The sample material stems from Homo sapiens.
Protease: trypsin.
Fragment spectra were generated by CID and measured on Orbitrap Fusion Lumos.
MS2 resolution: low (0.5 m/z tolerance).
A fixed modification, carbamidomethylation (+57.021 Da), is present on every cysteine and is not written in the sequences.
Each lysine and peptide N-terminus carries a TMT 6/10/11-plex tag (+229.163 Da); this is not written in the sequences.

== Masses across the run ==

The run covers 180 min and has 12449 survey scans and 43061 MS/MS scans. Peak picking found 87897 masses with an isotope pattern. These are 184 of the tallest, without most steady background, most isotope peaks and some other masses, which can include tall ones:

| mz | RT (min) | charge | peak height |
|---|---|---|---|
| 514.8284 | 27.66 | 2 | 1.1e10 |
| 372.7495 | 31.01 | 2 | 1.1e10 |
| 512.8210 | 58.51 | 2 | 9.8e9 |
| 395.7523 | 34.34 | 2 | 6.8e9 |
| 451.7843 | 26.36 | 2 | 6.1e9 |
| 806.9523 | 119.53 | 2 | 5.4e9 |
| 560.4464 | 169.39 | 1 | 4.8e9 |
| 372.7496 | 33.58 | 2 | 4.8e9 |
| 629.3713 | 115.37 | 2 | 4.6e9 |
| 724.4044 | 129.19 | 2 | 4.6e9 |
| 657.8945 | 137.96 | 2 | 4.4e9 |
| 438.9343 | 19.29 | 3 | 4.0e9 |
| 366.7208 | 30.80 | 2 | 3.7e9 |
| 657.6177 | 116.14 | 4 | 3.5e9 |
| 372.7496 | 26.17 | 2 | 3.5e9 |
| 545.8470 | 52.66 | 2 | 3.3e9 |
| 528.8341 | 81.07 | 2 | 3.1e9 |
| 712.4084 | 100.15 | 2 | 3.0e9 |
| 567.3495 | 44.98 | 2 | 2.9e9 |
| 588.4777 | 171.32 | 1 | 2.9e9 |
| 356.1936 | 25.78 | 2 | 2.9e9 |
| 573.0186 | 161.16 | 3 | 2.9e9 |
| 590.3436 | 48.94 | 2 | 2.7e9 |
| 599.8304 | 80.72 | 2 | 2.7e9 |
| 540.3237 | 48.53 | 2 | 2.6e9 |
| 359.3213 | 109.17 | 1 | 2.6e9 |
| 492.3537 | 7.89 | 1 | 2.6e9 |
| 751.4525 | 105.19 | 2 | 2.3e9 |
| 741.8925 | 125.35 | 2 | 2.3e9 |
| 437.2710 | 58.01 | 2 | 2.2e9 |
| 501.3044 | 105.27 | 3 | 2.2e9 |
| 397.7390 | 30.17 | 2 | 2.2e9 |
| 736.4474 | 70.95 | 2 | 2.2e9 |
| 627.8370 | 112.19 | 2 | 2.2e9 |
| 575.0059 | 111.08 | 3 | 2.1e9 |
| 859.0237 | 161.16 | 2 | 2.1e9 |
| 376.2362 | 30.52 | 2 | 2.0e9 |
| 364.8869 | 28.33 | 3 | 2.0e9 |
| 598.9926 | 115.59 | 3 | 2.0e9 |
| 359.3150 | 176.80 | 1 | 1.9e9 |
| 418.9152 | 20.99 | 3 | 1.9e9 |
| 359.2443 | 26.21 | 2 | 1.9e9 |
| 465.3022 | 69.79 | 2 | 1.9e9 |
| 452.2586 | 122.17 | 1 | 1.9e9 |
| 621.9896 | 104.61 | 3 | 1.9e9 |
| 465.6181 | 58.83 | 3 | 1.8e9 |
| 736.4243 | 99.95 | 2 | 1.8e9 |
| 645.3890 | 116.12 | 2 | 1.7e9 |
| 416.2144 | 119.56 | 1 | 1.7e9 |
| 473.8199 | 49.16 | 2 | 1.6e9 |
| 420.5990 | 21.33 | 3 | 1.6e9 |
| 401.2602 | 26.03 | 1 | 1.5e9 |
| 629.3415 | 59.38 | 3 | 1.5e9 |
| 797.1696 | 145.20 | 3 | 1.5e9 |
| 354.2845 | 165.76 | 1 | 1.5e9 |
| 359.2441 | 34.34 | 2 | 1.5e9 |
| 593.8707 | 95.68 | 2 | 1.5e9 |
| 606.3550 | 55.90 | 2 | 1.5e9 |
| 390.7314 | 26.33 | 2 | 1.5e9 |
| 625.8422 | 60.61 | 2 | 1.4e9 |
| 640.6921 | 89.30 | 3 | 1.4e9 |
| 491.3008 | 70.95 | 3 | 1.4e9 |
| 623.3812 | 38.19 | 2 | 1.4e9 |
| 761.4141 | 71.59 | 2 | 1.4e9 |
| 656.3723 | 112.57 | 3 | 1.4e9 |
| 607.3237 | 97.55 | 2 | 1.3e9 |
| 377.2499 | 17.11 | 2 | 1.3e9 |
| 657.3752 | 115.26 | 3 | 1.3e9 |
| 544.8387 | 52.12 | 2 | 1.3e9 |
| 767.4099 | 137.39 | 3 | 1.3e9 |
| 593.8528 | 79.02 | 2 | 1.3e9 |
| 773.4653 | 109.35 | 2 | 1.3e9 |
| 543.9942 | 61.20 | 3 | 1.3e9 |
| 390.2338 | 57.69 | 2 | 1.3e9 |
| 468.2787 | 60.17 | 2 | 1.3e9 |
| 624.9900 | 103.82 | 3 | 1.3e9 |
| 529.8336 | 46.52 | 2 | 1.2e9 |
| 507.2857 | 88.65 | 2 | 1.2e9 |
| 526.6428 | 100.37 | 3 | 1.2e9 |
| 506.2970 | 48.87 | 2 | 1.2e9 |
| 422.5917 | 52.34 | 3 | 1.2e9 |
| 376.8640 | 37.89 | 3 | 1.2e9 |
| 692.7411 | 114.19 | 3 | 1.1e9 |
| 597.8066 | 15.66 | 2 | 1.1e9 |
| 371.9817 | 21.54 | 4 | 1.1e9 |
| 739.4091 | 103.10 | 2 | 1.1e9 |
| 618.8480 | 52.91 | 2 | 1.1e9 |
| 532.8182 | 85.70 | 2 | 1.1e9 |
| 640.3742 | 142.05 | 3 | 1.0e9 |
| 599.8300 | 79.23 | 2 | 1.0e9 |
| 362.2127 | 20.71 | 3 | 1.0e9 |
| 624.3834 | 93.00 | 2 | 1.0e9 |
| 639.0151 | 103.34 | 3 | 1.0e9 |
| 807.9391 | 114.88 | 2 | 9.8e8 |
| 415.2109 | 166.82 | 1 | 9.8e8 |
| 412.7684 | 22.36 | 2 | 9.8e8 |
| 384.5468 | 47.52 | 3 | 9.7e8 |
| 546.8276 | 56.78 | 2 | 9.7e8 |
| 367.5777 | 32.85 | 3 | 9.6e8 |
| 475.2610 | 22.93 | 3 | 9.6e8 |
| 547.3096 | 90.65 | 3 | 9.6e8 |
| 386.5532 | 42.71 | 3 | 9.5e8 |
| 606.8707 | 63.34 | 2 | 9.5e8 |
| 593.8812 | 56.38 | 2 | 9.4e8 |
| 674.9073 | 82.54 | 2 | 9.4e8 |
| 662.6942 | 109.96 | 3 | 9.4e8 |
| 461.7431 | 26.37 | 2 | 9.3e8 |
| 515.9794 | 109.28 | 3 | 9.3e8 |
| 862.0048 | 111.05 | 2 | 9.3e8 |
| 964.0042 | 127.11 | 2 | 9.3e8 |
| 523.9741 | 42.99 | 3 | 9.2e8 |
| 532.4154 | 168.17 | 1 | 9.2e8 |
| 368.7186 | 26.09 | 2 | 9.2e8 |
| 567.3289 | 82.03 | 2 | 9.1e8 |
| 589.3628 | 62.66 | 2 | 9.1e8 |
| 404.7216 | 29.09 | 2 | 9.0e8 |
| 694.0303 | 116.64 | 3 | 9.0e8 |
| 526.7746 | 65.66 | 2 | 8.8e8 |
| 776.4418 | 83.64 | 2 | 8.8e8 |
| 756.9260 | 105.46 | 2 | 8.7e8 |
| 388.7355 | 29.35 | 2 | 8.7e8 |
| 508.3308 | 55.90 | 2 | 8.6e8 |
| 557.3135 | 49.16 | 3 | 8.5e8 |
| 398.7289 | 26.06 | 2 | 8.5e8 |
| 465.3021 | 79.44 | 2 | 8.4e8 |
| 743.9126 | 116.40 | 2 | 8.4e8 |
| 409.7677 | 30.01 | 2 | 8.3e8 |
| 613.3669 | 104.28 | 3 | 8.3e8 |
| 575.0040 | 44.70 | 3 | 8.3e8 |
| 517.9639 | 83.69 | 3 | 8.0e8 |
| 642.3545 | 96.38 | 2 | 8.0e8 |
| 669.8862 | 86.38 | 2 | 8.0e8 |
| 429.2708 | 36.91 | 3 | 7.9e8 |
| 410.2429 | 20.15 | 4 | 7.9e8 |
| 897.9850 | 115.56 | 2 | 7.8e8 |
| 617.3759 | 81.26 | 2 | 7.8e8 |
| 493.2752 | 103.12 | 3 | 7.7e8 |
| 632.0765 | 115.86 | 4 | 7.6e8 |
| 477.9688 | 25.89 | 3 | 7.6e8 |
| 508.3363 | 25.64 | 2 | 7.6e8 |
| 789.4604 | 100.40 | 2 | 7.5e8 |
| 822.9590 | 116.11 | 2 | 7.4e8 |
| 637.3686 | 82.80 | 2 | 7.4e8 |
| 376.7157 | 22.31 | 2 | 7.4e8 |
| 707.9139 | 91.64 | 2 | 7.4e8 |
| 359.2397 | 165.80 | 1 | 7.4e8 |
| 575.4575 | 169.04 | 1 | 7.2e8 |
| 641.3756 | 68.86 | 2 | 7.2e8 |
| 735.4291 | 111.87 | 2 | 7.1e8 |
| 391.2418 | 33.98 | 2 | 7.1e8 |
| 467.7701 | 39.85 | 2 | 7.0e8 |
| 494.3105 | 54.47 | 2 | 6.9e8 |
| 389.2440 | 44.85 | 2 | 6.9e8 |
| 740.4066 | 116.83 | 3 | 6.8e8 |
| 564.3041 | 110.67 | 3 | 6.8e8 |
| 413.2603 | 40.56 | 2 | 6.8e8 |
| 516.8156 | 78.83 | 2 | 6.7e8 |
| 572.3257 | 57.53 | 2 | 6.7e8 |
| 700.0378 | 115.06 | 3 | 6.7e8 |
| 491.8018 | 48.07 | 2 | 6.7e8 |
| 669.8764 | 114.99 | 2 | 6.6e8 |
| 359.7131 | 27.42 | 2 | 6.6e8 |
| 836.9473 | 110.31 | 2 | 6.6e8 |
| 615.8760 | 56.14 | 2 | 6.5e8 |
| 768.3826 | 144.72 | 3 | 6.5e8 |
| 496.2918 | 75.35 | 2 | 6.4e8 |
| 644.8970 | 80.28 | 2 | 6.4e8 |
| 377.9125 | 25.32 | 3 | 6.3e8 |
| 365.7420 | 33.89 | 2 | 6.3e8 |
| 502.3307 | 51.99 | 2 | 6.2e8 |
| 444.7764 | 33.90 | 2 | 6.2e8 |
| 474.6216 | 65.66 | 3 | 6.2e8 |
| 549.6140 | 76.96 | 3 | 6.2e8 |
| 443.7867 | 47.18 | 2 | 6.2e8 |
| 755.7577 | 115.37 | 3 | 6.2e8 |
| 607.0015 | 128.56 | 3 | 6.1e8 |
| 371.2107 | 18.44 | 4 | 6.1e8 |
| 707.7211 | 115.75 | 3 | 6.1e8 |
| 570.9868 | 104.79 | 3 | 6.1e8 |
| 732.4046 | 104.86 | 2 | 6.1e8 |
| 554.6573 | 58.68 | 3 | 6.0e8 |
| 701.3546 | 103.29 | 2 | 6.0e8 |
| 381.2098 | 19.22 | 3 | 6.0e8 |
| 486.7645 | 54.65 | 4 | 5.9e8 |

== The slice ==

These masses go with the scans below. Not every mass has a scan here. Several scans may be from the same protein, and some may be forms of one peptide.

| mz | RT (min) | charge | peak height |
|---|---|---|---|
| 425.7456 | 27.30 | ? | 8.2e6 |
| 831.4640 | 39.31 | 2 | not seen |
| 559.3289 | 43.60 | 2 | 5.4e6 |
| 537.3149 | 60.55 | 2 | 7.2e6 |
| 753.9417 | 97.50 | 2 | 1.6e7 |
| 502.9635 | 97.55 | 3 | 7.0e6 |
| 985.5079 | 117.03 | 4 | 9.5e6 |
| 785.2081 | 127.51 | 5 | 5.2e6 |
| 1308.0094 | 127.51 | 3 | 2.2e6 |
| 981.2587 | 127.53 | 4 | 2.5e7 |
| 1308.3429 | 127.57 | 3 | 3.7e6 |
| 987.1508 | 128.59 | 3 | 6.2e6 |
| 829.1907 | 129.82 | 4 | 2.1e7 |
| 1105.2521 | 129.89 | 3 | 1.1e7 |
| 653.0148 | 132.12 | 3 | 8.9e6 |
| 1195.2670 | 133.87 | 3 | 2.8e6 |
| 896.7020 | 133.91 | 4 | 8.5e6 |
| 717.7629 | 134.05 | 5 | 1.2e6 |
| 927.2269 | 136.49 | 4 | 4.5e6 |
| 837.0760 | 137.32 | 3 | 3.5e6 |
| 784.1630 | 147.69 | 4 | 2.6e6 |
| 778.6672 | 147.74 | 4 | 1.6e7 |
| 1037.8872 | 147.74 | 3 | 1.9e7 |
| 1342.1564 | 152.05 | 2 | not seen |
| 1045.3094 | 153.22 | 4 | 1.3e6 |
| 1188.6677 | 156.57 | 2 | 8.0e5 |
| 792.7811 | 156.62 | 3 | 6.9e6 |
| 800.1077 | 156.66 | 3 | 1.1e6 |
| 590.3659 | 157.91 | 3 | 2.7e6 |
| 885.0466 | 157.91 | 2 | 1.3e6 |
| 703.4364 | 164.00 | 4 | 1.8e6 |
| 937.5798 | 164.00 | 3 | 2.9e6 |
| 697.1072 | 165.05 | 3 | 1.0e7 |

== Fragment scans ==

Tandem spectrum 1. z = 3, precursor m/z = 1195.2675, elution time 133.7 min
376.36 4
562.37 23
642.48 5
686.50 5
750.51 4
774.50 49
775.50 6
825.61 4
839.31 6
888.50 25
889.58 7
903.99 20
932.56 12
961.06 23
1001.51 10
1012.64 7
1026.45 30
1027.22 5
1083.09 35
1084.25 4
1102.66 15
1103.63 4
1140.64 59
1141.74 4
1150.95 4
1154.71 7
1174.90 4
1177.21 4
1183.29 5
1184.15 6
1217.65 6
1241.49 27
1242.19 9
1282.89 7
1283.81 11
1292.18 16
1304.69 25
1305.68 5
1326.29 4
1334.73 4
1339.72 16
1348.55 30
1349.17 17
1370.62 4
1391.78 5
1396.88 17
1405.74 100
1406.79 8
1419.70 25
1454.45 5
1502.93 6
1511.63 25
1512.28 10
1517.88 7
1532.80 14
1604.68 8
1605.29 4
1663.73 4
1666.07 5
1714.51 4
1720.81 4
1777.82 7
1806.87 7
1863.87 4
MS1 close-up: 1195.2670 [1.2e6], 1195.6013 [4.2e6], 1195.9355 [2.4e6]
Annotation:
  376.36 y1
  562.37 y2
  642.48 b7++
  686.50 b2
  774.50 y4
  775.50 y4 iso1
  888.50 y5
  903.99 b11++
  932.56 b12++
  961.06 b13++
  1001.51 y6
  1026.45 b14++
  1083.09 b15++
  1102.66 y7
  1103.63 y7 iso1
  1140.64 b16++
  1150.95 y18++
  1154.71 b6
  1184.15 b17++
  1217.65 y8
  1241.49 b18++
  1283.81 b7
  1292.18 b19++
  1304.69 y9
  1305.68 y9 iso1
  1339.72 b20-H2O++
  1348.55 b20++
  1396.88 b21-H2O++
  1405.74 b21++
  1419.70 y10
  1454.45 b22++
  1502.93 b23-H2O++
  1511.63 b23++
  1517.88 b9
  1532.80 y11
  1604.68 b24++
  1663.73 y12
  1720.81 y13
  1777.82 y14
  1806.87 b11
  1863.87 b12
Shortlist: {"VKPEELESFCEGGMLDSDTLNPDWK": "98%"}
From: SR-related and CTD-associated factor 4 (SCAF4, O95104)

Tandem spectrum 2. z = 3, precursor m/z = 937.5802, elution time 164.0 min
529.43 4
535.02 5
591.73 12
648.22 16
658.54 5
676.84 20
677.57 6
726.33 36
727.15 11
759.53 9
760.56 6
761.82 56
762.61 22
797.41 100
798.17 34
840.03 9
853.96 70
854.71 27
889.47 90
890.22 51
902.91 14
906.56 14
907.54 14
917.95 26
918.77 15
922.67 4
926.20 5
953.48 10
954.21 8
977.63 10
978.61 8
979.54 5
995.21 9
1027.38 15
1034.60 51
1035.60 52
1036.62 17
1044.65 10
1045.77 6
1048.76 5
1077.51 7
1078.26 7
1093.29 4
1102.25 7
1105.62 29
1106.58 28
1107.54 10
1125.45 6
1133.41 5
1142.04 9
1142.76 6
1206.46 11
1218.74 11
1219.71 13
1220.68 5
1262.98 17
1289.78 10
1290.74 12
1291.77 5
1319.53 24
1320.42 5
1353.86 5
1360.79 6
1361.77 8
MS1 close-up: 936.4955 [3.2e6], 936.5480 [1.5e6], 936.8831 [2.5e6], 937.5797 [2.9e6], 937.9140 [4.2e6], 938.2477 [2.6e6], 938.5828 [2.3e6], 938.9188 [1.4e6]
Annotation:
  529.43 y4
  535.02 b6++
  591.73 b7++
  648.22 b8++
  658.54 y5
  676.84 b9++
  726.33 b10++
  759.53 y6
  761.82 b11++
  797.41 b12++
  853.96 b13++
  889.47 b14++
  906.56 y7
  907.54 y18++
  917.95 b15++
  953.48 b16++
  977.63 y8
  1034.60 y9
  1077.51 b18++
  1105.62 y10
  1142.04 b19++
  1218.74 y11
  1289.78 y12
  1360.79 y13
Shortlist: {"LVKPTAIIGVAAIAGAFTEQILR": "99%"}
From: NADP-dependent malic enzyme, mitochondrial (ME3, Q16798)

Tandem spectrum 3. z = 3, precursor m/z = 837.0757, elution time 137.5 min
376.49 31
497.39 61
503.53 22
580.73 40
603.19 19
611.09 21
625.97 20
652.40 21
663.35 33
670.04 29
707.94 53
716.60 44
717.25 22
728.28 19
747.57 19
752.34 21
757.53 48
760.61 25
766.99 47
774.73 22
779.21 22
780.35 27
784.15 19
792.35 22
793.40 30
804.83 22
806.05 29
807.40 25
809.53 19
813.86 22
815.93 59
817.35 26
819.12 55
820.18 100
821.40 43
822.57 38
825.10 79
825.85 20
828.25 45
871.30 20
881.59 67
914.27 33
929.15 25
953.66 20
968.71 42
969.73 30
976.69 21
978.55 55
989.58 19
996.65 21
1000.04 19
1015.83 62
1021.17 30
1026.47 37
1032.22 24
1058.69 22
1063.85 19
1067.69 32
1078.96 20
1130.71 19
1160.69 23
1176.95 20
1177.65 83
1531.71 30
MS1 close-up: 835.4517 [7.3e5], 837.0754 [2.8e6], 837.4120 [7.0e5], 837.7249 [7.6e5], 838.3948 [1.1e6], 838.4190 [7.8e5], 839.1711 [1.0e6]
Annotation:
  663.35 y6
  707.94 b12-H2O++
  717.25 b12++
  747.57 b5
  757.53 b13-H2O++
  792.35 y7
  978.55 y8
  1032.22 b17++
  1130.71 b19-H2O++
  1160.69 b9
  1531.71 b13
Shortlist: {"VMSSIGNELANSVWEESSQGR": "90%"}
From: Arf-GAP with GTPase, ANK repeat and PH domain-containing protein 1 (AGAP1, Q9UPQ3)

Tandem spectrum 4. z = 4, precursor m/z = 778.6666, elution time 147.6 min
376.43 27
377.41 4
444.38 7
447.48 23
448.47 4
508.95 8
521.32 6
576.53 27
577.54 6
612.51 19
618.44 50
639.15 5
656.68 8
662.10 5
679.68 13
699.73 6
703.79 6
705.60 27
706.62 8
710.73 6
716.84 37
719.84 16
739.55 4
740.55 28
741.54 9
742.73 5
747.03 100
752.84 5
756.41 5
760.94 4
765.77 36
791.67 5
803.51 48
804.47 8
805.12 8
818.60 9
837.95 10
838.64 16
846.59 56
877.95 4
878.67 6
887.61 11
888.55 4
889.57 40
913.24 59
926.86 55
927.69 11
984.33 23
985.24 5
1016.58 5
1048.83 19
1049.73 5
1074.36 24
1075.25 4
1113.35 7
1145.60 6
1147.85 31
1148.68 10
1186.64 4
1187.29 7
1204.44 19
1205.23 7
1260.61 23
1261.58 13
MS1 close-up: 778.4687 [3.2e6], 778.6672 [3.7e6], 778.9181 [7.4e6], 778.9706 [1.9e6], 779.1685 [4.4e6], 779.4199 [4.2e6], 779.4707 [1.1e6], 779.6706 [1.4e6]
Annotation:
  376.43 y1
  377.41 y1 iso1
  447.48 y2
  448.47 y2 iso1
  576.53 y3
  577.54 y3 iso1
  612.51 b4
  618.44 y12+++
  662.10 y7++
  679.68 b10++
  705.60 y4
  706.62 y4 iso1
  719.84 y8++
  740.55 b5
  741.54 b5 iso1
  818.60 y5
  837.95 b13++
  887.61 b6
  888.55 b6 iso1
  926.86 y12++
  984.33 y13++
  1016.58 b7
  1048.83 y14++
  1074.36 b15++
  1113.35 y15++
  1145.60 b8
  1147.85 b16++
  1204.44 b17++
  1260.61 b9 or b18-NH3++
Shortlist: {"EGPVQFEEDPFGLDKFLEEAK": "99%"}
From: SNW domain-containing protein 1 (SNW1, Q13573)

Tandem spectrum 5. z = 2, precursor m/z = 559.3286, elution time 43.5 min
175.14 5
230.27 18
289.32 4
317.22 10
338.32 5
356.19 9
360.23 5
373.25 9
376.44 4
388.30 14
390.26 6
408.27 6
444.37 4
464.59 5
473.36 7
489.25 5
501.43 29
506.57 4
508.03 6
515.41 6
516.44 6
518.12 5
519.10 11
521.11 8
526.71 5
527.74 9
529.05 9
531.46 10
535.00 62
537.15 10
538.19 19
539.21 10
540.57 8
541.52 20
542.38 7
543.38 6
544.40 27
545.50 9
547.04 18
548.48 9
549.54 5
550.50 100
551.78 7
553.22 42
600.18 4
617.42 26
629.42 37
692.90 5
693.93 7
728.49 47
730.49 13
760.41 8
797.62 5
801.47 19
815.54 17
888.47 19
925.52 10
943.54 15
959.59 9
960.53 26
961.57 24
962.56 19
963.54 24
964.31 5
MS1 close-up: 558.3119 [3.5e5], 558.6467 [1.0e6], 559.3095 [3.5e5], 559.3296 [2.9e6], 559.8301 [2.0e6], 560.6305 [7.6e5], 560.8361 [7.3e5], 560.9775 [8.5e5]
Annotation:
  175.14 y1
  289.32 a1
  317.22 b1
  360.23 a2
  373.25 y3-NH3
  388.30 b2
  390.26 y3
  473.36 a3
  489.25 y4
  501.43 b3
  550.50 p-H2O++
  617.42 y6
  629.42 b5
  728.49 b6
  730.49 y7
  797.62 b7-H2O
  801.47 y8
  815.54 b7
  925.52 b8-H2O
  943.54 b8
Shortlist: {"SALGAVSQR": "99%"}
From: Protein PIMREG (PIMREG, Q9BSJ6)

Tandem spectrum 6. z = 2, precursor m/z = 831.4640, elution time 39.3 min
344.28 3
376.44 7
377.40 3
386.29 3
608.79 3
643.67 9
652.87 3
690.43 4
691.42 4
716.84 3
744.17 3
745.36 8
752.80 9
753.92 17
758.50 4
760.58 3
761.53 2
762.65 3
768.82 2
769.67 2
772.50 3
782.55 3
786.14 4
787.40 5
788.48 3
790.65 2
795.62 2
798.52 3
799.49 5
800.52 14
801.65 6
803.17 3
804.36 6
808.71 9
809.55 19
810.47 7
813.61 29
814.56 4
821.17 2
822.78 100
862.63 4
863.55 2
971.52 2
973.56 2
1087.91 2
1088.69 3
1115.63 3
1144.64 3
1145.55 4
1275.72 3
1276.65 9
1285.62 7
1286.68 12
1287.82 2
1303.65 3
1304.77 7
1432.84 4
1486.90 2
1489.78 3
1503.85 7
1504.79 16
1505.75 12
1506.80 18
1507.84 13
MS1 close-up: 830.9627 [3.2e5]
Annotation:
  376.44 y1
  386.29 b1
  643.67 b12++ or a4
  690.43 y5
  782.55 b6-NH3
  799.49 b6
  862.63 y7
  863.55 y7 iso1
  971.52 b8
  973.56 y9-NH3
  1144.64 y11
  1275.72 y12
  1285.62 b12
Shortlist: {"RMGPGATAGGAEK with an M+1 precursor": "99%"}
From: Ras-related protein Rab-1A (RAB1A, P62820)

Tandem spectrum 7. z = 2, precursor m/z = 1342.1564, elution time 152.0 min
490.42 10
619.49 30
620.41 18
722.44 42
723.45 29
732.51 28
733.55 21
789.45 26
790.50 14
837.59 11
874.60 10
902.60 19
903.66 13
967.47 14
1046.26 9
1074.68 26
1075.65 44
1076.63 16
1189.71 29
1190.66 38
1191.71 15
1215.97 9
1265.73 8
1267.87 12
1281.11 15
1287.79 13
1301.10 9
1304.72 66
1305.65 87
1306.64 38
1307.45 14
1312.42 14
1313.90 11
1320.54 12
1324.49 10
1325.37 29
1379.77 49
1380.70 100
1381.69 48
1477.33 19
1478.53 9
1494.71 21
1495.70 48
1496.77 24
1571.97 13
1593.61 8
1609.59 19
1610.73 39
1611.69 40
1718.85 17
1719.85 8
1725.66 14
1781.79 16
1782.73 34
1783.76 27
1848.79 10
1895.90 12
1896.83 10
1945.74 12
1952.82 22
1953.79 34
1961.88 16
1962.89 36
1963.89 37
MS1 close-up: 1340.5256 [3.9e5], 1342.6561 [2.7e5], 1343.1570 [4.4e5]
Annotation:
  490.42 b2
  619.49 b3
  722.44 y5
  732.51 b4
  789.45 b5
  790.50 b5 iso1
  837.59 y6
  874.60 a6
  902.60 b6
  903.66 b6 iso1
  967.47 y17-H2O++
  1074.68 b8
  1189.71 b9
  1190.66 y9-H2O
  1191.71 y9-H2O iso1
  1304.72 b10
  1305.65 y10-NH3
  1306.64 y10-NH3 iso1
  1379.77 y11
  1494.71 y12
  1781.79 y15
  1961.88 b16
Shortlist: {"IFELGLGDDDGNLEEDFITWR": "99%"}
From: NADPH--cytochrome P450 reductase (POR, P16435)

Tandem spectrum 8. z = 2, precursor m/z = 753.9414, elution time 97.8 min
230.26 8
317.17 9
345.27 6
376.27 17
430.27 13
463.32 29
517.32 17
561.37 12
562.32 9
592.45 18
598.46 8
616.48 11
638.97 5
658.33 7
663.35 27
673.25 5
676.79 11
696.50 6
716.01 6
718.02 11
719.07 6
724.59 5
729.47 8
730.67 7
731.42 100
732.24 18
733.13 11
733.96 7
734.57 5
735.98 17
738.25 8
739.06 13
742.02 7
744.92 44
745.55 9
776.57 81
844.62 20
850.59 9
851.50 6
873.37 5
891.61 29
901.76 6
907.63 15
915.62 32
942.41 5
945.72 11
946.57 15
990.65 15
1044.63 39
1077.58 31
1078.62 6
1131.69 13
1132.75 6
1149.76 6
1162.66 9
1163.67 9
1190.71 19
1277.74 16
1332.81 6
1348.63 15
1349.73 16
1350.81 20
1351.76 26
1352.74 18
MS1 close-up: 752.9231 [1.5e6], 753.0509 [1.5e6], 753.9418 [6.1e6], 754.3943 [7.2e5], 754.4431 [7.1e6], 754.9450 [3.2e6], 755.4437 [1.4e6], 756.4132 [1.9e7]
Annotation:
  317.17 b1
  376.27 y1
  430.27 b2
  463.32 y2
  517.32 b3
  592.45 y3
  598.46 b4-H2O
  616.48 b4
  663.35 y4
  731.42 b5
  732.24 b5 iso1
  744.92 p-H2O++
  776.57 y5
  844.62 b6
  891.61 y6
  915.62 b7
  990.65 y7
  1044.63 b8
  1077.58 y8
  1078.62 y8 iso1
  1131.69 b9
  1132.75 b9 iso1
  1190.71 y9
Shortlist: {"SISVDLAESK": "99%"}
From: Kinetochore-associated protein DSN1 homolog (DSN1, Q9H410)

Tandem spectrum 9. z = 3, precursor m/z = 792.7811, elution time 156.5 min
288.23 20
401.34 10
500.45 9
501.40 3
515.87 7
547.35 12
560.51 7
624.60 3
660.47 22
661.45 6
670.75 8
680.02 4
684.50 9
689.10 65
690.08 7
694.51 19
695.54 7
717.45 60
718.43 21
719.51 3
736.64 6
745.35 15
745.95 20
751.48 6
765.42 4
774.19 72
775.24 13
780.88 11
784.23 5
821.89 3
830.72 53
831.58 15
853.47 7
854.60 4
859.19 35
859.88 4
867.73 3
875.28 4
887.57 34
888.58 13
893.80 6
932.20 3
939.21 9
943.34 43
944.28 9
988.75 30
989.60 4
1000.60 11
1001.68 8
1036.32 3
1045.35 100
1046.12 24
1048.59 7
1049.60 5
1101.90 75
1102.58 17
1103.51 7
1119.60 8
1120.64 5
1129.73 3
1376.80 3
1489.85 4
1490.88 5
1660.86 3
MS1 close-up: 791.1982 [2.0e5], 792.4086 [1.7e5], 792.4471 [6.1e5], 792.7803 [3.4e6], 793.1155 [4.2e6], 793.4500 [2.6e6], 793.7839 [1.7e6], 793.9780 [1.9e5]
Annotation:
  288.23 y2
  401.34 y3
  500.45 y4
  501.40 y4 iso1
  547.35 b3
  624.60 b10++
  660.47 y5
  661.45 y5 iso1
  680.02 b11-H2O++
  689.10 b11++
  694.51 b4
  695.54 b4 iso1
  717.45 y6
  718.43 y6 iso1
  736.64 b12-H2O++
  745.35 b12++
  751.48 b5
  774.19 b13++
  830.72 b14++
  859.19 b15++
  887.57 y8
  888.58 y8 iso1
  939.21 b16++
  988.75 b17++
  1000.60 y9
  1001.68 y9 iso1
  1045.35 b18++
  1048.59 b8
  1049.60 b8 iso1
  1101.90 b19++
  1119.60 b9
  1120.64 b9 iso1
  1129.73 y10
  1376.80 b11
  1489.85 b12
Shortlist: {"GFLFGPSLAQELGLGCVLIR": "99%"}
From: Adenine phosphoribosyltransferase (APRT, P07741)

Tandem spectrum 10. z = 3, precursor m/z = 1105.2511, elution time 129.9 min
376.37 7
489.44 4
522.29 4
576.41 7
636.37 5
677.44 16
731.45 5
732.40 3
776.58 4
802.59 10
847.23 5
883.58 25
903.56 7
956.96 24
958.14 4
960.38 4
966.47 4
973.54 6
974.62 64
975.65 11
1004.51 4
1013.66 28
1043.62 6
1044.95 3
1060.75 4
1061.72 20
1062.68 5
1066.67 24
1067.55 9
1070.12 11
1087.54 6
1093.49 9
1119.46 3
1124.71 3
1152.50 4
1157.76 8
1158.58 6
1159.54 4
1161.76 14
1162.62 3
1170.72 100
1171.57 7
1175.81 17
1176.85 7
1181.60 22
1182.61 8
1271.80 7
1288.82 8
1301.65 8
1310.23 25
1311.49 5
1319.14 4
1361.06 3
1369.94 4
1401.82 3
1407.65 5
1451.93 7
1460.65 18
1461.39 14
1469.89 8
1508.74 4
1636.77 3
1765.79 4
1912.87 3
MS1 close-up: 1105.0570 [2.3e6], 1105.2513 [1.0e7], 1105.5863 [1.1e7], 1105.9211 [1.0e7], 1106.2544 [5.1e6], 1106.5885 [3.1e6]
Annotation:
  376.37 y1
  489.44 y2
  576.41 y3
  677.44 y4
  731.45 b5
  776.58 y5
  802.59 b6
  883.58 b14++
  956.96 b15++
  974.62 y7
  975.65 y7 iso1
  1004.51 b16-H2O++
  1013.66 b16++
  1043.62 y8-H2O
  1061.72 y8
  1062.68 y8 iso1
  1066.67 b8
  1067.55 b8 iso1
  1070.12 b17++
  1124.71 y18++
  1157.76 y9-H2O
  1158.58 y9-H2O iso1
  1161.76 b19-H2O++
  1170.72 b19++
  1175.81 y9
  1176.85 y9 iso1
  1181.60 b9
  1182.61 b9 iso1
  1271.80 y10-NH3
  1288.82 y10
  1310.23 b22-H2O++
  1319.14 b22++
  1369.94 b23++
  1401.82 y11
  1407.65 b11
  1460.65 b25-H2O++
  1469.89 b25++
  1508.74 b12
  1636.77 b13
  1765.79 b14
  1912.87 b15
Shortlist: {"GLETTATYDPETQEFILNSPTVTSIK": "99%"}
From: Peroxisomal acyl-coenzyme A oxidase 1 (ACOX1, Q15067)

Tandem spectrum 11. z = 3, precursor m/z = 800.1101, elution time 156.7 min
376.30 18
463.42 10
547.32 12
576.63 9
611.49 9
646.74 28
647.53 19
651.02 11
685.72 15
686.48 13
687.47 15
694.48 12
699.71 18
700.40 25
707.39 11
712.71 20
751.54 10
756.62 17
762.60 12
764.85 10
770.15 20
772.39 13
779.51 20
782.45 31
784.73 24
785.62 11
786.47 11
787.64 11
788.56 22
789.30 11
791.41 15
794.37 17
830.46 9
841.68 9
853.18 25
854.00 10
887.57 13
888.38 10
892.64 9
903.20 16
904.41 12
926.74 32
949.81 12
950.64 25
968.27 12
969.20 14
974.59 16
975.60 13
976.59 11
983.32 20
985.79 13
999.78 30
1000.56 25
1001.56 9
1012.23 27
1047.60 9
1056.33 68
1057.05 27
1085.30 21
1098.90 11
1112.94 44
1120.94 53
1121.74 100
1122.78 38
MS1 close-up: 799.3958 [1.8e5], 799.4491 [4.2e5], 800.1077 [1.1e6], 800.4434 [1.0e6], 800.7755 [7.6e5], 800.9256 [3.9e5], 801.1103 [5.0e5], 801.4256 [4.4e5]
Annotation:
  547.32 b3
  576.63 y10++
  694.48 b4
  751.54 b5
  756.62 b12++
  794.37 p-H2O+++
  830.46 y7
  841.68 b14++
  853.18 y16++
  887.57 y8
  926.74 y17++
  983.32 y18++
  999.78 b17++
  1056.33 b18++
  1112.94 b19++
Shortlist: {"GFLFGPSLAQELGLGCVLIR + a sodium ion in place of a proton (+21.982 Da) (site open)": "40%"}
From: Adenine phosphoribosyltransferase (APRT, P07741), if the peptide is right

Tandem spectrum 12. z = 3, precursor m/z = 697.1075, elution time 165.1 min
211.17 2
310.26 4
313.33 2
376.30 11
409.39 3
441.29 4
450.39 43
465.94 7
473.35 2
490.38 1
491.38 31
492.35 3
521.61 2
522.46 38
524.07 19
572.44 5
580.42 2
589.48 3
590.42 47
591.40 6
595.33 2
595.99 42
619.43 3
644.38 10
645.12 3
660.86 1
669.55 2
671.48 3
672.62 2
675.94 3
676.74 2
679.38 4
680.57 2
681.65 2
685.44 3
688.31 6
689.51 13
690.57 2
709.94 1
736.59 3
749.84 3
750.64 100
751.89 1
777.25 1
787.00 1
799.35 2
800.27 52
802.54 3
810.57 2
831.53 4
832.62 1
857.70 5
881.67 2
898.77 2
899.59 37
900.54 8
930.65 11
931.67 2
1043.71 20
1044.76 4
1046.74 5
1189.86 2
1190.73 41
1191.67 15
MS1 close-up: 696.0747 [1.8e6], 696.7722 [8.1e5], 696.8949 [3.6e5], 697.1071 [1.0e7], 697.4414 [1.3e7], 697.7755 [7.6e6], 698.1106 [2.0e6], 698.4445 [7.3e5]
Annotation:
  376.30 y1
  450.39 y6++
  491.38 y2
  492.35 y2 iso1
  522.46 b7++
  524.07 y7++
  572.44 y3-H2O
  590.42 y3
  591.40 y3 iso1
  595.99 b8++
  644.38 b9++
  671.48 y4-H2O
  672.62 y4-H2O iso1
  689.51 y4
  690.57 y4 iso1
  750.64 b11++
  800.27 b12++
  802.54 y5
  831.53 b5
  832.62 b5 iso1
  857.70 b13++
  881.67 y6-H2O
  899.59 y6
  900.54 y6 iso1
  930.65 b6
  931.67 b6 iso1
  1043.71 b7
  1044.76 b7 iso1
  1046.74 y7
  1190.73 b8
  1191.67 b8 iso1
Shortlist: {"ILFLDVLFPLVVDK": "99%"}
From: UDP-glucose:glycoprotein glucosyltransferase 1 (UGGT1, Q9NYU2)

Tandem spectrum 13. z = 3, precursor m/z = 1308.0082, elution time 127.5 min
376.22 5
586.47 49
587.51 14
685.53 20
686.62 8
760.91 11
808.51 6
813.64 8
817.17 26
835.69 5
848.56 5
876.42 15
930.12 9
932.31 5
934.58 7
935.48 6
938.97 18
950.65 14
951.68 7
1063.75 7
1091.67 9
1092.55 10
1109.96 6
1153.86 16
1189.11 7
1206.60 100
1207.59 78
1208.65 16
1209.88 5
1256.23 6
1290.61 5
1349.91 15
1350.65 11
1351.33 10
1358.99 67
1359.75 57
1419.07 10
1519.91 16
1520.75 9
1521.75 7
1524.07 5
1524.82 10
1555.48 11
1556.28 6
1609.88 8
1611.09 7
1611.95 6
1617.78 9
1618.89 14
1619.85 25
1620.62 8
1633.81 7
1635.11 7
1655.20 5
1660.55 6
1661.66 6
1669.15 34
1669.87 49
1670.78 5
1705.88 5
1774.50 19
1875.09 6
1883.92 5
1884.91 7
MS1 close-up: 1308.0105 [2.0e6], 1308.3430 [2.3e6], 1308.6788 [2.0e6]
Annotation:
  376.22 y1
  586.47 y3
  587.51 y3 iso1
  685.53 y4
  686.62 y4 iso1
  813.64 y5
  817.17 y12++
  848.56 a6
  876.42 b6
  950.65 y6
  951.68 y6 iso1
  1063.75 y7
  1091.67 b8
  1206.60 b9
  1207.59 b9 iso1
  1349.91 y22-H2O++
  1358.99 y22++
  1519.91 y11
  1520.75 y11 iso1
  1524.07 y25++
  1555.48 b26++
  1617.78 b13
  1669.15 b28++
Shortlist: {"GQYQGLSQDPNSLSNLDQDLPNNMIHQVPIK": "99%"}
From: UDP-glucose:glycoprotein glucosyltransferase 1 (UGGT1, Q9NYU2)

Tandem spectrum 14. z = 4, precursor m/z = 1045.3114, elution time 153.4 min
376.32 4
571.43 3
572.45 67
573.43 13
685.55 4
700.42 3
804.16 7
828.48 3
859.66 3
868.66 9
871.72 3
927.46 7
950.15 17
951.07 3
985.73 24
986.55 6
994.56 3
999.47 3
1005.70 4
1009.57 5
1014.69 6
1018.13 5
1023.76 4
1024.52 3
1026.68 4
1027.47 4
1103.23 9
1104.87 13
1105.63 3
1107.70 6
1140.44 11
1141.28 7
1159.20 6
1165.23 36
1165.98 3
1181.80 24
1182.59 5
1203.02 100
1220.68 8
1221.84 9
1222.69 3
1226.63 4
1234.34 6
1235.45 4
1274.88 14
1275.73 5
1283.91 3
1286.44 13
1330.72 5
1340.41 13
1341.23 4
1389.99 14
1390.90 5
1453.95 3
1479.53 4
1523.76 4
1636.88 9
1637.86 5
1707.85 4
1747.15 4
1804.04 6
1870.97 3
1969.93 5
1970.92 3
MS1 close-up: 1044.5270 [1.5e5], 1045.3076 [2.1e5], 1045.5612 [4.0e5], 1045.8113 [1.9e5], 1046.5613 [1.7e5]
Annotation:
  376.32 y1
  572.45 y3
  573.43 y3 iso1
  685.55 y4
  700.42 y11++
  868.66 b14++
  871.72 y6
  950.15 b15++
  985.73 b16++
  994.56 b7
  999.47 y17++
  1009.57 y8-H2O
  1027.47 y8
  1104.87 y19++
  1107.70 b8
  1140.44 y20++
  1165.23 b31+++
  1181.80 b20-H2O++
  1220.68 b9
  1221.84 y21++
  1234.34 b21++
  1274.88 b22-H2O++
  1283.91 b22++
  1286.44 y22++
  1340.41 b23++
  1389.99 b24++
  1453.95 b25++
  1479.53 y26++
  1707.85 a14
  1747.15 b31++
  1870.97 a15
  1969.93 b16
  1970.92 b16 iso1
Shortlist: {"YTLNDTGLLGDDVEYAPLTVSVIVQDEGVDAIPVK with an M+1 precursor": "90%"}
From: Plexin-B2 (PLXNB2, O15031)

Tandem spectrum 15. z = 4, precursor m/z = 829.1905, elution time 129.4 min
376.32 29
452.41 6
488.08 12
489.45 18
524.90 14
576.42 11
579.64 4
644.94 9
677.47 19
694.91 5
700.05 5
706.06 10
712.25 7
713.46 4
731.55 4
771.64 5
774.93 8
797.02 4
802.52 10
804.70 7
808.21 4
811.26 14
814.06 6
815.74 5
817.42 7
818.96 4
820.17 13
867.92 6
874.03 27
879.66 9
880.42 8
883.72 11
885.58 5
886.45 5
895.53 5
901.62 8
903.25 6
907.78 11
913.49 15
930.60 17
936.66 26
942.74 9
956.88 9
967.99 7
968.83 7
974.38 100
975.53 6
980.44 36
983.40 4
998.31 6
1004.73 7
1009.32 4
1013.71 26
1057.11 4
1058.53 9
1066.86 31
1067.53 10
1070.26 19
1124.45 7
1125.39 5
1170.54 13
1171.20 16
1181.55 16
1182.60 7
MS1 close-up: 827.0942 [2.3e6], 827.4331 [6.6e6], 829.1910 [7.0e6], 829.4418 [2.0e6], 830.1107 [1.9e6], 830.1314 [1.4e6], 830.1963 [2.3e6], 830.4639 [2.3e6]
Same neutral mass as scan 10, at another charge. The peaks in common include that scan's b15++, b16++, b17++, b19++, y1, y2, y3 and y4.
Annotation:
  376.32 y1
  488.08 y7++
  489.45 y2
  576.42 y3
  644.94 y10++
  677.47 y4
  731.55 b5
  802.52 b6
  818.96 b13++
  883.72 b14++
  885.58 b7-H2O
  956.88 b15++
  1013.71 b16++
  1066.86 y17++
  1070.26 b17++
  1170.54 b19++
  1181.55 b9
  1182.60 b9 iso1
Shortlist: {"GLETTATYDPETQEFILNSPTVTSIK": "90%"}
From: Peroxisomal acyl-coenzyme A oxidase 1 (ACOX1, Q15067)

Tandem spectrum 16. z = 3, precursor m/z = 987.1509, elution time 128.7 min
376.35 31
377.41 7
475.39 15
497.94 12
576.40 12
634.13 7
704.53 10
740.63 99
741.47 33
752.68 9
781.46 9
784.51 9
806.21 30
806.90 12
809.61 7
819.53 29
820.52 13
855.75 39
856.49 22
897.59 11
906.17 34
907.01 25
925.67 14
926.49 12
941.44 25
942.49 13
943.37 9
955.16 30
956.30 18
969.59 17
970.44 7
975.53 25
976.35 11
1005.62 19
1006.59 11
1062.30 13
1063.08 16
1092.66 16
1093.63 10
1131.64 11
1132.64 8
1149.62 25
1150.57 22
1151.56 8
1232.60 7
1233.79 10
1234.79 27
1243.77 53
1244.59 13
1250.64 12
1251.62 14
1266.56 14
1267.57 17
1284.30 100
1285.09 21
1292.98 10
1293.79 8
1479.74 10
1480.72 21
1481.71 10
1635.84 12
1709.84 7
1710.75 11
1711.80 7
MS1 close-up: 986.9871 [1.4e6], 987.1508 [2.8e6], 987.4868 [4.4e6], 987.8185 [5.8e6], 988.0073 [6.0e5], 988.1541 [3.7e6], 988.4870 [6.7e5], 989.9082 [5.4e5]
Annotation:
  376.35 y1
  377.41 y1 iso1
  475.39 y2
  576.40 y3
  634.13 b8++
  704.53 y4
  740.63 b10++
  781.46 b4
  806.21 b11++
  819.53 y5
  820.52 y5 iso1
  855.75 b12++
  906.17 b13++
  925.67 b14-H2O++
  941.44 b5
  942.49 b5 iso1
  1005.62 y6
  1006.59 y6 iso1
  1092.66 y7
  1093.63 y7 iso1
  1131.64 y8-H2O
  1149.62 y8
  1150.57 y8 iso1
  1232.60 y9-H2O
  1250.64 y9
  1266.56 b8
  1292.98 b20++
  1479.74 b10
  1480.72 y11
  1481.71 y11 iso1
  1709.84 b12
Shortlist: {"CVEYCPEVNVMVTGSWDQTVK": "99%"}
From: Mitotic checkpoint protein BUB3 (BUB3, O43684)

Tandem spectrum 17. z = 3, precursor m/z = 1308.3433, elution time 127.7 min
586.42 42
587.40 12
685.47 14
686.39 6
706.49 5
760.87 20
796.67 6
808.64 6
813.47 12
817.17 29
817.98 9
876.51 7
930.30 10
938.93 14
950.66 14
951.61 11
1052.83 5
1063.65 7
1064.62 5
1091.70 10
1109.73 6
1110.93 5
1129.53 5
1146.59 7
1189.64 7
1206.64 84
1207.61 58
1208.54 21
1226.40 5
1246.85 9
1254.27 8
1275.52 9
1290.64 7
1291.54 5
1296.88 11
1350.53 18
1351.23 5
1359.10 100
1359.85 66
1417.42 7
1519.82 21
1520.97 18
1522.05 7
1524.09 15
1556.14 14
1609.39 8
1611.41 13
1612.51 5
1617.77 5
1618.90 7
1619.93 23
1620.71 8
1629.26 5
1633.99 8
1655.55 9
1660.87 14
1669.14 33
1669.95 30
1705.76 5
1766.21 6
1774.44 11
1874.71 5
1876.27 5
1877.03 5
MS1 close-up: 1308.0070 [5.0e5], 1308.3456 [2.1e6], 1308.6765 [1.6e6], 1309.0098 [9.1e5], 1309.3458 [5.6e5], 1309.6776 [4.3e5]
Compared with scan 13, this peptide measures about 1.01 Da heavier. The peaks in common include that scan's b13, b28++, y3, y4, y5, y6, y22++ and y25++.
Annotation:
  586.42 y3
  587.40 y3 iso1
  685.47 y4
  686.39 y4 iso1
  706.49 b4
  760.87 y11++
  813.47 y5
  876.51 b6
  938.93 y14++ or y23-H2O+++
  950.66 y6
  1091.70 b8
  1189.64 b9-NH3
  1206.64 b9
  1207.61 b9 iso1
  1359.10 y22++
  1524.09 y25++
  1556.14 b26++
  1609.39 y27++
  1617.77 b13
  1619.93 b27++
  1633.99 y12
  1669.14 b28++
  1774.44 b30++
Shortlist: {"GQYQGLSQDPNSLSNLDQDLPN[Deamidated]NMIHQVPIK": "60%", "GQYQGLSQDPNSLSNLDQDLPNN[Deamidated]MIHQVPIK": "20%"}
These differ only in where the modification sits.
From: UDP-glucose:glycoprotein glucosyltransferase 1 (UGGT1, Q9NYU2), if the peptide is right

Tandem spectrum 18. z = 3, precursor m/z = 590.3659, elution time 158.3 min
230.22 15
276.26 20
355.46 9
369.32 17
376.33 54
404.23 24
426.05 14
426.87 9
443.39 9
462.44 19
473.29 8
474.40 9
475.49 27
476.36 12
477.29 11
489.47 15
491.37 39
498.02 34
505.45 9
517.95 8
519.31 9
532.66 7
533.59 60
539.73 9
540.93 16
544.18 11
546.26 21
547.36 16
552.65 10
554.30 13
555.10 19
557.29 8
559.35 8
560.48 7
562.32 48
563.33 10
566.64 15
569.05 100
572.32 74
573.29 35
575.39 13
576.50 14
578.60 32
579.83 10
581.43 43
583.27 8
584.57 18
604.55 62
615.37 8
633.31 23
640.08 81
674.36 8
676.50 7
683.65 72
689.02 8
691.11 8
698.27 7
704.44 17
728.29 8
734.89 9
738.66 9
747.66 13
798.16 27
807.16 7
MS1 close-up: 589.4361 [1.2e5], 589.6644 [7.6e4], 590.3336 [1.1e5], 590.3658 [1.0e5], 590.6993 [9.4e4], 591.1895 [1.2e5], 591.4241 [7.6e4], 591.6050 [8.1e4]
Annotation:
  276.26 y2
  404.23 y3
  473.29 y4-H2O
  491.37 y4
  498.02 b8++
  533.59 b9++
  562.32 y5
  563.33 y5 iso1
  569.05 b10++
  584.57 p-H2O+++
  604.55 b11++
  615.37 y6-H2O
  633.31 y6
  640.08 b12++
  683.65 b13++
  704.44 y7
  747.66 b14++
  798.16 b15++
Shortlist: {"LLLLLGAAAAAASQTR": "99%"}
From: G-rich sequence factor 1 (GRSF1, Q12849)

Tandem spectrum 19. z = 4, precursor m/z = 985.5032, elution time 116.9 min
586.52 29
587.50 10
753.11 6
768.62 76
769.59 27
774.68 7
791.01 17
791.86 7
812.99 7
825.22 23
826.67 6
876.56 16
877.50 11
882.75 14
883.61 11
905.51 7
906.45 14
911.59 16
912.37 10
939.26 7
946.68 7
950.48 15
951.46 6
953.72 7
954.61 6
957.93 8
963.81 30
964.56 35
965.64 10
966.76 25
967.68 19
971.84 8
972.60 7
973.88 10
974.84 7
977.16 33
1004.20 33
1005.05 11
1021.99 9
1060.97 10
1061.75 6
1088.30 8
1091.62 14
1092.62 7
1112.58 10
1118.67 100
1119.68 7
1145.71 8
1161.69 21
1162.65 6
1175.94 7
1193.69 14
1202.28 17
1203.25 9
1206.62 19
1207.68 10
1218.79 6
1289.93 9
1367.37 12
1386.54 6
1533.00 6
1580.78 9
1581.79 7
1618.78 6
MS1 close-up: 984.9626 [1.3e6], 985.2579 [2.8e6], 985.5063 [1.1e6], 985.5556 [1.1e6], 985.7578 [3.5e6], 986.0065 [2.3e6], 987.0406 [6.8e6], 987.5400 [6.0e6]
Annotation:
  586.52 y3
  587.50 y3 iso1
  768.62 y11++
  825.22 y12++
  876.56 b6
  877.50 b6 iso1
  882.75 y13++
  950.48 y23+++ or y6
  1004.20 y15++
  1021.99 y25+++
  1060.97 y16++
  1091.62 b8
  1092.62 b8 iso1
  1161.69 y18++
  1193.69 b20-H2O++ or y8-NH3
  1206.62 b9
  1207.68 b9 iso1
  1367.37 y22++
  1618.78 b27-H2O++
Shortlist: {"GQYQGLSQDPNSLSN[Deamidated]LDQDLPNNM[Oxidation]IHQVPIK": "20%", "GQYQGLSQDPNSLSNLDQDLPNN[Deamidated]M[Oxidation]IHQVPIK": "20%", "GQYQGLSQDPN[Deamidated]SLSNLDQDLPNNM[Oxidation]IHQVPIK": "15%", "GQYQGLSQDPNSLSNLDQDLPN[Deamidated]NM[Oxidation]IHQVPIK": "15%"}
These differ only in where the modification sits.
From: UDP-glucose:glycoprotein glucosyltransferase 1 (UGGT1, Q9NYU2), if the peptide is right

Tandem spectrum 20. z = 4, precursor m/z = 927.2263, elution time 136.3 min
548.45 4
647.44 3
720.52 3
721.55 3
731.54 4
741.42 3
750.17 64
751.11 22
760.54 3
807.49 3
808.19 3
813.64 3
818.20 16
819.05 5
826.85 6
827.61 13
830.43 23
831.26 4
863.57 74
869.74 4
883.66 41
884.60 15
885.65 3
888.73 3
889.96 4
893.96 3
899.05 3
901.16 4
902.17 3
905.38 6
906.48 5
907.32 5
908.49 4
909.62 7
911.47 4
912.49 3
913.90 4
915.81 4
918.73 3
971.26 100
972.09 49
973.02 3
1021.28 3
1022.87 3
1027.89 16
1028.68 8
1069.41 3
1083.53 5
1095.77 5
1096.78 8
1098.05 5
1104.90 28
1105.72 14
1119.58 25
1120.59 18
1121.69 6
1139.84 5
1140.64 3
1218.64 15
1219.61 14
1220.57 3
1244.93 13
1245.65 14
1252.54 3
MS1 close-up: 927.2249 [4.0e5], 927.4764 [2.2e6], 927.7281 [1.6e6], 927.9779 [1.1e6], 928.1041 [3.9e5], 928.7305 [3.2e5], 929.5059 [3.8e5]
Annotation:
  720.52 b4
  750.17 y10++
  830.43 y19+++
  863.57 y20+++
  883.66 b14++
  905.38 b6
  971.26 y14++
  1027.89 y15++
  1104.90 b18++
  1119.58 b8
  1120.59 b8 iso1
  1218.64 b9
  1219.61 b9 iso1
  1244.93 y19++
Shortlist: {"DDFLGQVDVPLSHLPTEDPTMERPYTFK": "90%"}
From: E3 ubiquitin-protein ligase NEDD4-like (NEDD4L, Q96PU5)

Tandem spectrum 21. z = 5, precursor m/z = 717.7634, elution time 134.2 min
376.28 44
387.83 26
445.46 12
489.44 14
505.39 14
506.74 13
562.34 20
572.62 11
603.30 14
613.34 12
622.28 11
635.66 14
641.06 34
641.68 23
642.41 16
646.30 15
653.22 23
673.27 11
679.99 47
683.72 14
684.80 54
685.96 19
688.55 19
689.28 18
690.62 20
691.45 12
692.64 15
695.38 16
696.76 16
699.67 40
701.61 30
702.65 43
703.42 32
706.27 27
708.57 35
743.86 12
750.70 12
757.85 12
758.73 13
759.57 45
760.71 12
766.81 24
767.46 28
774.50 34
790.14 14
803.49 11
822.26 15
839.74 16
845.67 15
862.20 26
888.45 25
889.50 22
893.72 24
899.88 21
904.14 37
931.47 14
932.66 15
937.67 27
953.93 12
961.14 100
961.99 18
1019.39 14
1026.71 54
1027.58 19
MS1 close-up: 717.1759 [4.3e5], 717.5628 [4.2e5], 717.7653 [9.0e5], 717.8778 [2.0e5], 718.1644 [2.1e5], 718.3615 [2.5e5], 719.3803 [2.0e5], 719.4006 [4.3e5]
Annotation:
  376.28 y1
  562.34 y2
  642.41 b7++
  759.57 b9++
  774.50 y4
  839.74 b10++
  888.45 y5
  904.14 b11++
  932.66 b12++
  953.93 y15++
  961.14 b13++
  1026.71 b14++
Shortlist: {"VKPEELESFCEGGMLDSDTLNPDWK with an M+1 precursor": "98%"}
From: SR-related and CTD-associated factor 4 (SCAF4, O95104)

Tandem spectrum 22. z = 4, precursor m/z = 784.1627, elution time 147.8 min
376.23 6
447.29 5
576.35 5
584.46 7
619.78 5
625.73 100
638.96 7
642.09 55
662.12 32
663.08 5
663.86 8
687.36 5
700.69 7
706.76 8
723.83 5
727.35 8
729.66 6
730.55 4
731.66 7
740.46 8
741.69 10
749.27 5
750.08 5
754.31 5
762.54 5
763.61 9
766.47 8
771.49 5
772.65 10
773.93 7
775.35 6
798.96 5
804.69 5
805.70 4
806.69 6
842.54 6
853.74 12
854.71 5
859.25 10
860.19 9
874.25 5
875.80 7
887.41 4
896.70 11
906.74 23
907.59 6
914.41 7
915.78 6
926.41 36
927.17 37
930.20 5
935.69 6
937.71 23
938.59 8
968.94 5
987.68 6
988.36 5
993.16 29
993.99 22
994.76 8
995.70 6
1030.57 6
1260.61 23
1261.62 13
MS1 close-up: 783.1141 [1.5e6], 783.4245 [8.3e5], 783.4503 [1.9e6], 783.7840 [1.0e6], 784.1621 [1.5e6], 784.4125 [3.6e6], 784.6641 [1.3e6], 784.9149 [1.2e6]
Annotation: none made
Shortlist: not identified

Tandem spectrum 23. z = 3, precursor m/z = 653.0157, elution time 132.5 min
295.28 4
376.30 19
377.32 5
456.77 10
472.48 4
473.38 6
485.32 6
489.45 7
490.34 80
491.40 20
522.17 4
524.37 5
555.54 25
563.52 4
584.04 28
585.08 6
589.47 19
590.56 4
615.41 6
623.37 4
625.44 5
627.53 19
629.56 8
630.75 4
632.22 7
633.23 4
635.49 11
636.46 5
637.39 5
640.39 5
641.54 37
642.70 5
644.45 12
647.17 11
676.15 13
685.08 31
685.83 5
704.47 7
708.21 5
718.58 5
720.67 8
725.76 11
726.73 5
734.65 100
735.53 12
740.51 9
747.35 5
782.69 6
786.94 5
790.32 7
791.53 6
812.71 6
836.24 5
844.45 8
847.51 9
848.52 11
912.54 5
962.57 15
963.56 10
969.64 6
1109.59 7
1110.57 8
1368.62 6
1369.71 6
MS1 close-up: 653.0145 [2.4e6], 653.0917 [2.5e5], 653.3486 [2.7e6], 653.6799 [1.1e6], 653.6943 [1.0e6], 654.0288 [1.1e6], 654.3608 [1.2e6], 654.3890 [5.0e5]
Annotation:
  295.28 y3++
  376.30 y1
  377.32 y1 iso1
  490.34 y2
  491.40 y2 iso1
  555.54 b7++
  584.04 b8++
  589.47 y3
  590.56 y3 iso1
  627.53 b9++
  647.17 p-H2O+++
  685.08 b10++
  704.47 y4
  718.58 b4
  734.65 b11++
  847.51 b5
  848.52 y6
  962.57 b6
  963.56 b6 iso1
  1109.59 b7
  1110.57 y8
  1368.62 b10
Shortlist: {"VEFLEDFGSDVNK": "99%"}
From: Pre-mRNA-processing factor 39 (PRPF39, Q86UA1)

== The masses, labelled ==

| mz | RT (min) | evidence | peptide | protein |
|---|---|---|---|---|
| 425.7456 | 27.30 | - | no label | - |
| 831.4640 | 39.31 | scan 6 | RMGPGATAGGAEK with an M+1 precursor | RAB1A |
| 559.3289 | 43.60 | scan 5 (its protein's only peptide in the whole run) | SALGAVSQR | PIMREG (rests on one peptide) |
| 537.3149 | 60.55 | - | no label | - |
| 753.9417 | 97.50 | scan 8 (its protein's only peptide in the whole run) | SISVDLAESK | DSN1 (rests on one peptide) |
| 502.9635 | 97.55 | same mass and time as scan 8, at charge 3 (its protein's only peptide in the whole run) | SISVDLAESK | DSN1 (rests on one peptide) |
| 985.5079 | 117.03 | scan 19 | GQYQGLSQDPNSLSN[Deamidated]LDQDLPNNM[Oxidation]IHQVPIK (only a guess) | UGGT1, if the peptide is right |
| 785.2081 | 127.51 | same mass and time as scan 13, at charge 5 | GQYQGLSQDPNSLSNLDQDLPNNMIHQVPIK | UGGT1 |
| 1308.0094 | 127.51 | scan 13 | GQYQGLSQDPNSLSNLDQDLPNNMIHQVPIK | UGGT1 |
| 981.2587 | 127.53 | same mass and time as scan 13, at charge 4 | GQYQGLSQDPNSLSNLDQDLPNNMIHQVPIK | UGGT1 |
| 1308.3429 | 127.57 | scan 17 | GQYQGLSQDPNSLSNLDQDLPN[Deamidated]NMIHQVPIK (uncertain) | UGGT1, if the peptide is right |
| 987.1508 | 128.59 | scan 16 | CVEYCPEVNVMVTGSWDQTVK | BUB3 |
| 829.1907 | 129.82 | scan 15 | GLETTATYDPETQEFILNSPTVTSIK | ACOX1 |
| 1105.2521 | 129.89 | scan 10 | GLETTATYDPETQEFILNSPTVTSIK | ACOX1 |
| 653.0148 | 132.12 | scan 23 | VEFLEDFGSDVNK | PRPF39 |
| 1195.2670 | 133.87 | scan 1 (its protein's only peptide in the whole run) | VKPEELESFCEGGMLDSDTLNPDWK | SCAF4 (rests on one peptide) |
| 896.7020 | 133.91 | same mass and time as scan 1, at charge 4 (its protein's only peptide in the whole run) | VKPEELESFCEGGMLDSDTLNPDWK | SCAF4 (rests on one peptide) |
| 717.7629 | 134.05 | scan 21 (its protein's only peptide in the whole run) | VKPEELESFCEGGMLDSDTLNPDWK with an M+1 precursor | SCAF4 (rests on one peptide) |
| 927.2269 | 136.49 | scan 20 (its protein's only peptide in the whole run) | DDFLGQVDVPLSHLPTEDPTMERPYTFK | NEDD4L (rests on one peptide) |
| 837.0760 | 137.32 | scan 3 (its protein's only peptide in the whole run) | VMSSIGNELANSVWEESSQGR | AGAP1 (rests on one peptide) |
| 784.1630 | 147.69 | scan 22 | no label | - |
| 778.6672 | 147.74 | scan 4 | EGPVQFEEDPFGLDKFLEEAK | SNW1 |
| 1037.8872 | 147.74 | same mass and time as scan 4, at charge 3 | EGPVQFEEDPFGLDKFLEEAK | SNW1 |
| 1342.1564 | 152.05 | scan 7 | IFELGLGDDDGNLEEDFITWR | POR |
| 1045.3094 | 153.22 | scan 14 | YTLNDTGLLGDDVEYAPLTVSVIVQDEGVDAIPVK with an M+1 precursor | PLXNB2 |
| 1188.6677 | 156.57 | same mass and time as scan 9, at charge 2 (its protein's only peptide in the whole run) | GFLFGPSLAQELGLGCVLIR | APRT (rests on one peptide) |
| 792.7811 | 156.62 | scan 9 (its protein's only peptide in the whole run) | GFLFGPSLAQELGLGCVLIR | APRT (rests on one peptide) |
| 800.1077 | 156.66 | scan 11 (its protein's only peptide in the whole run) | GFLFGPSLAQELGLGCVLIR, carrying a sodium ion in place of a proton (+21.982 Da) at an undetermined site (only a guess) | APRT, if the peptide is right (rests on one peptide) |
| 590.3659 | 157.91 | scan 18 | LLLLLGAAAAAASQTR | GRSF1 |
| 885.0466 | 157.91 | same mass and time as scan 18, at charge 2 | LLLLLGAAAAAASQTR | GRSF1 |
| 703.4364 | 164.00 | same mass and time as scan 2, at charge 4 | LVKPTAIIGVAAIAGAFTEQILR | ME3 |
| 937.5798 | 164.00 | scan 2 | LVKPTAIIGVAAIAGAFTEQILR | ME3 |
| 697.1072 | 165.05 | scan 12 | ILFLDVLFPLVVDK | UGGT1 |

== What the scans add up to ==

- Scans 12 and 13: 2 peptides of UDP-glucose:glycoprotein glucosyltransferase 1 (UGGT1, Q9NYU2). These scans cover residues 1340-1353 and 1436-1466 of its 1555 residues. Scans 17 and 19 may belong here too.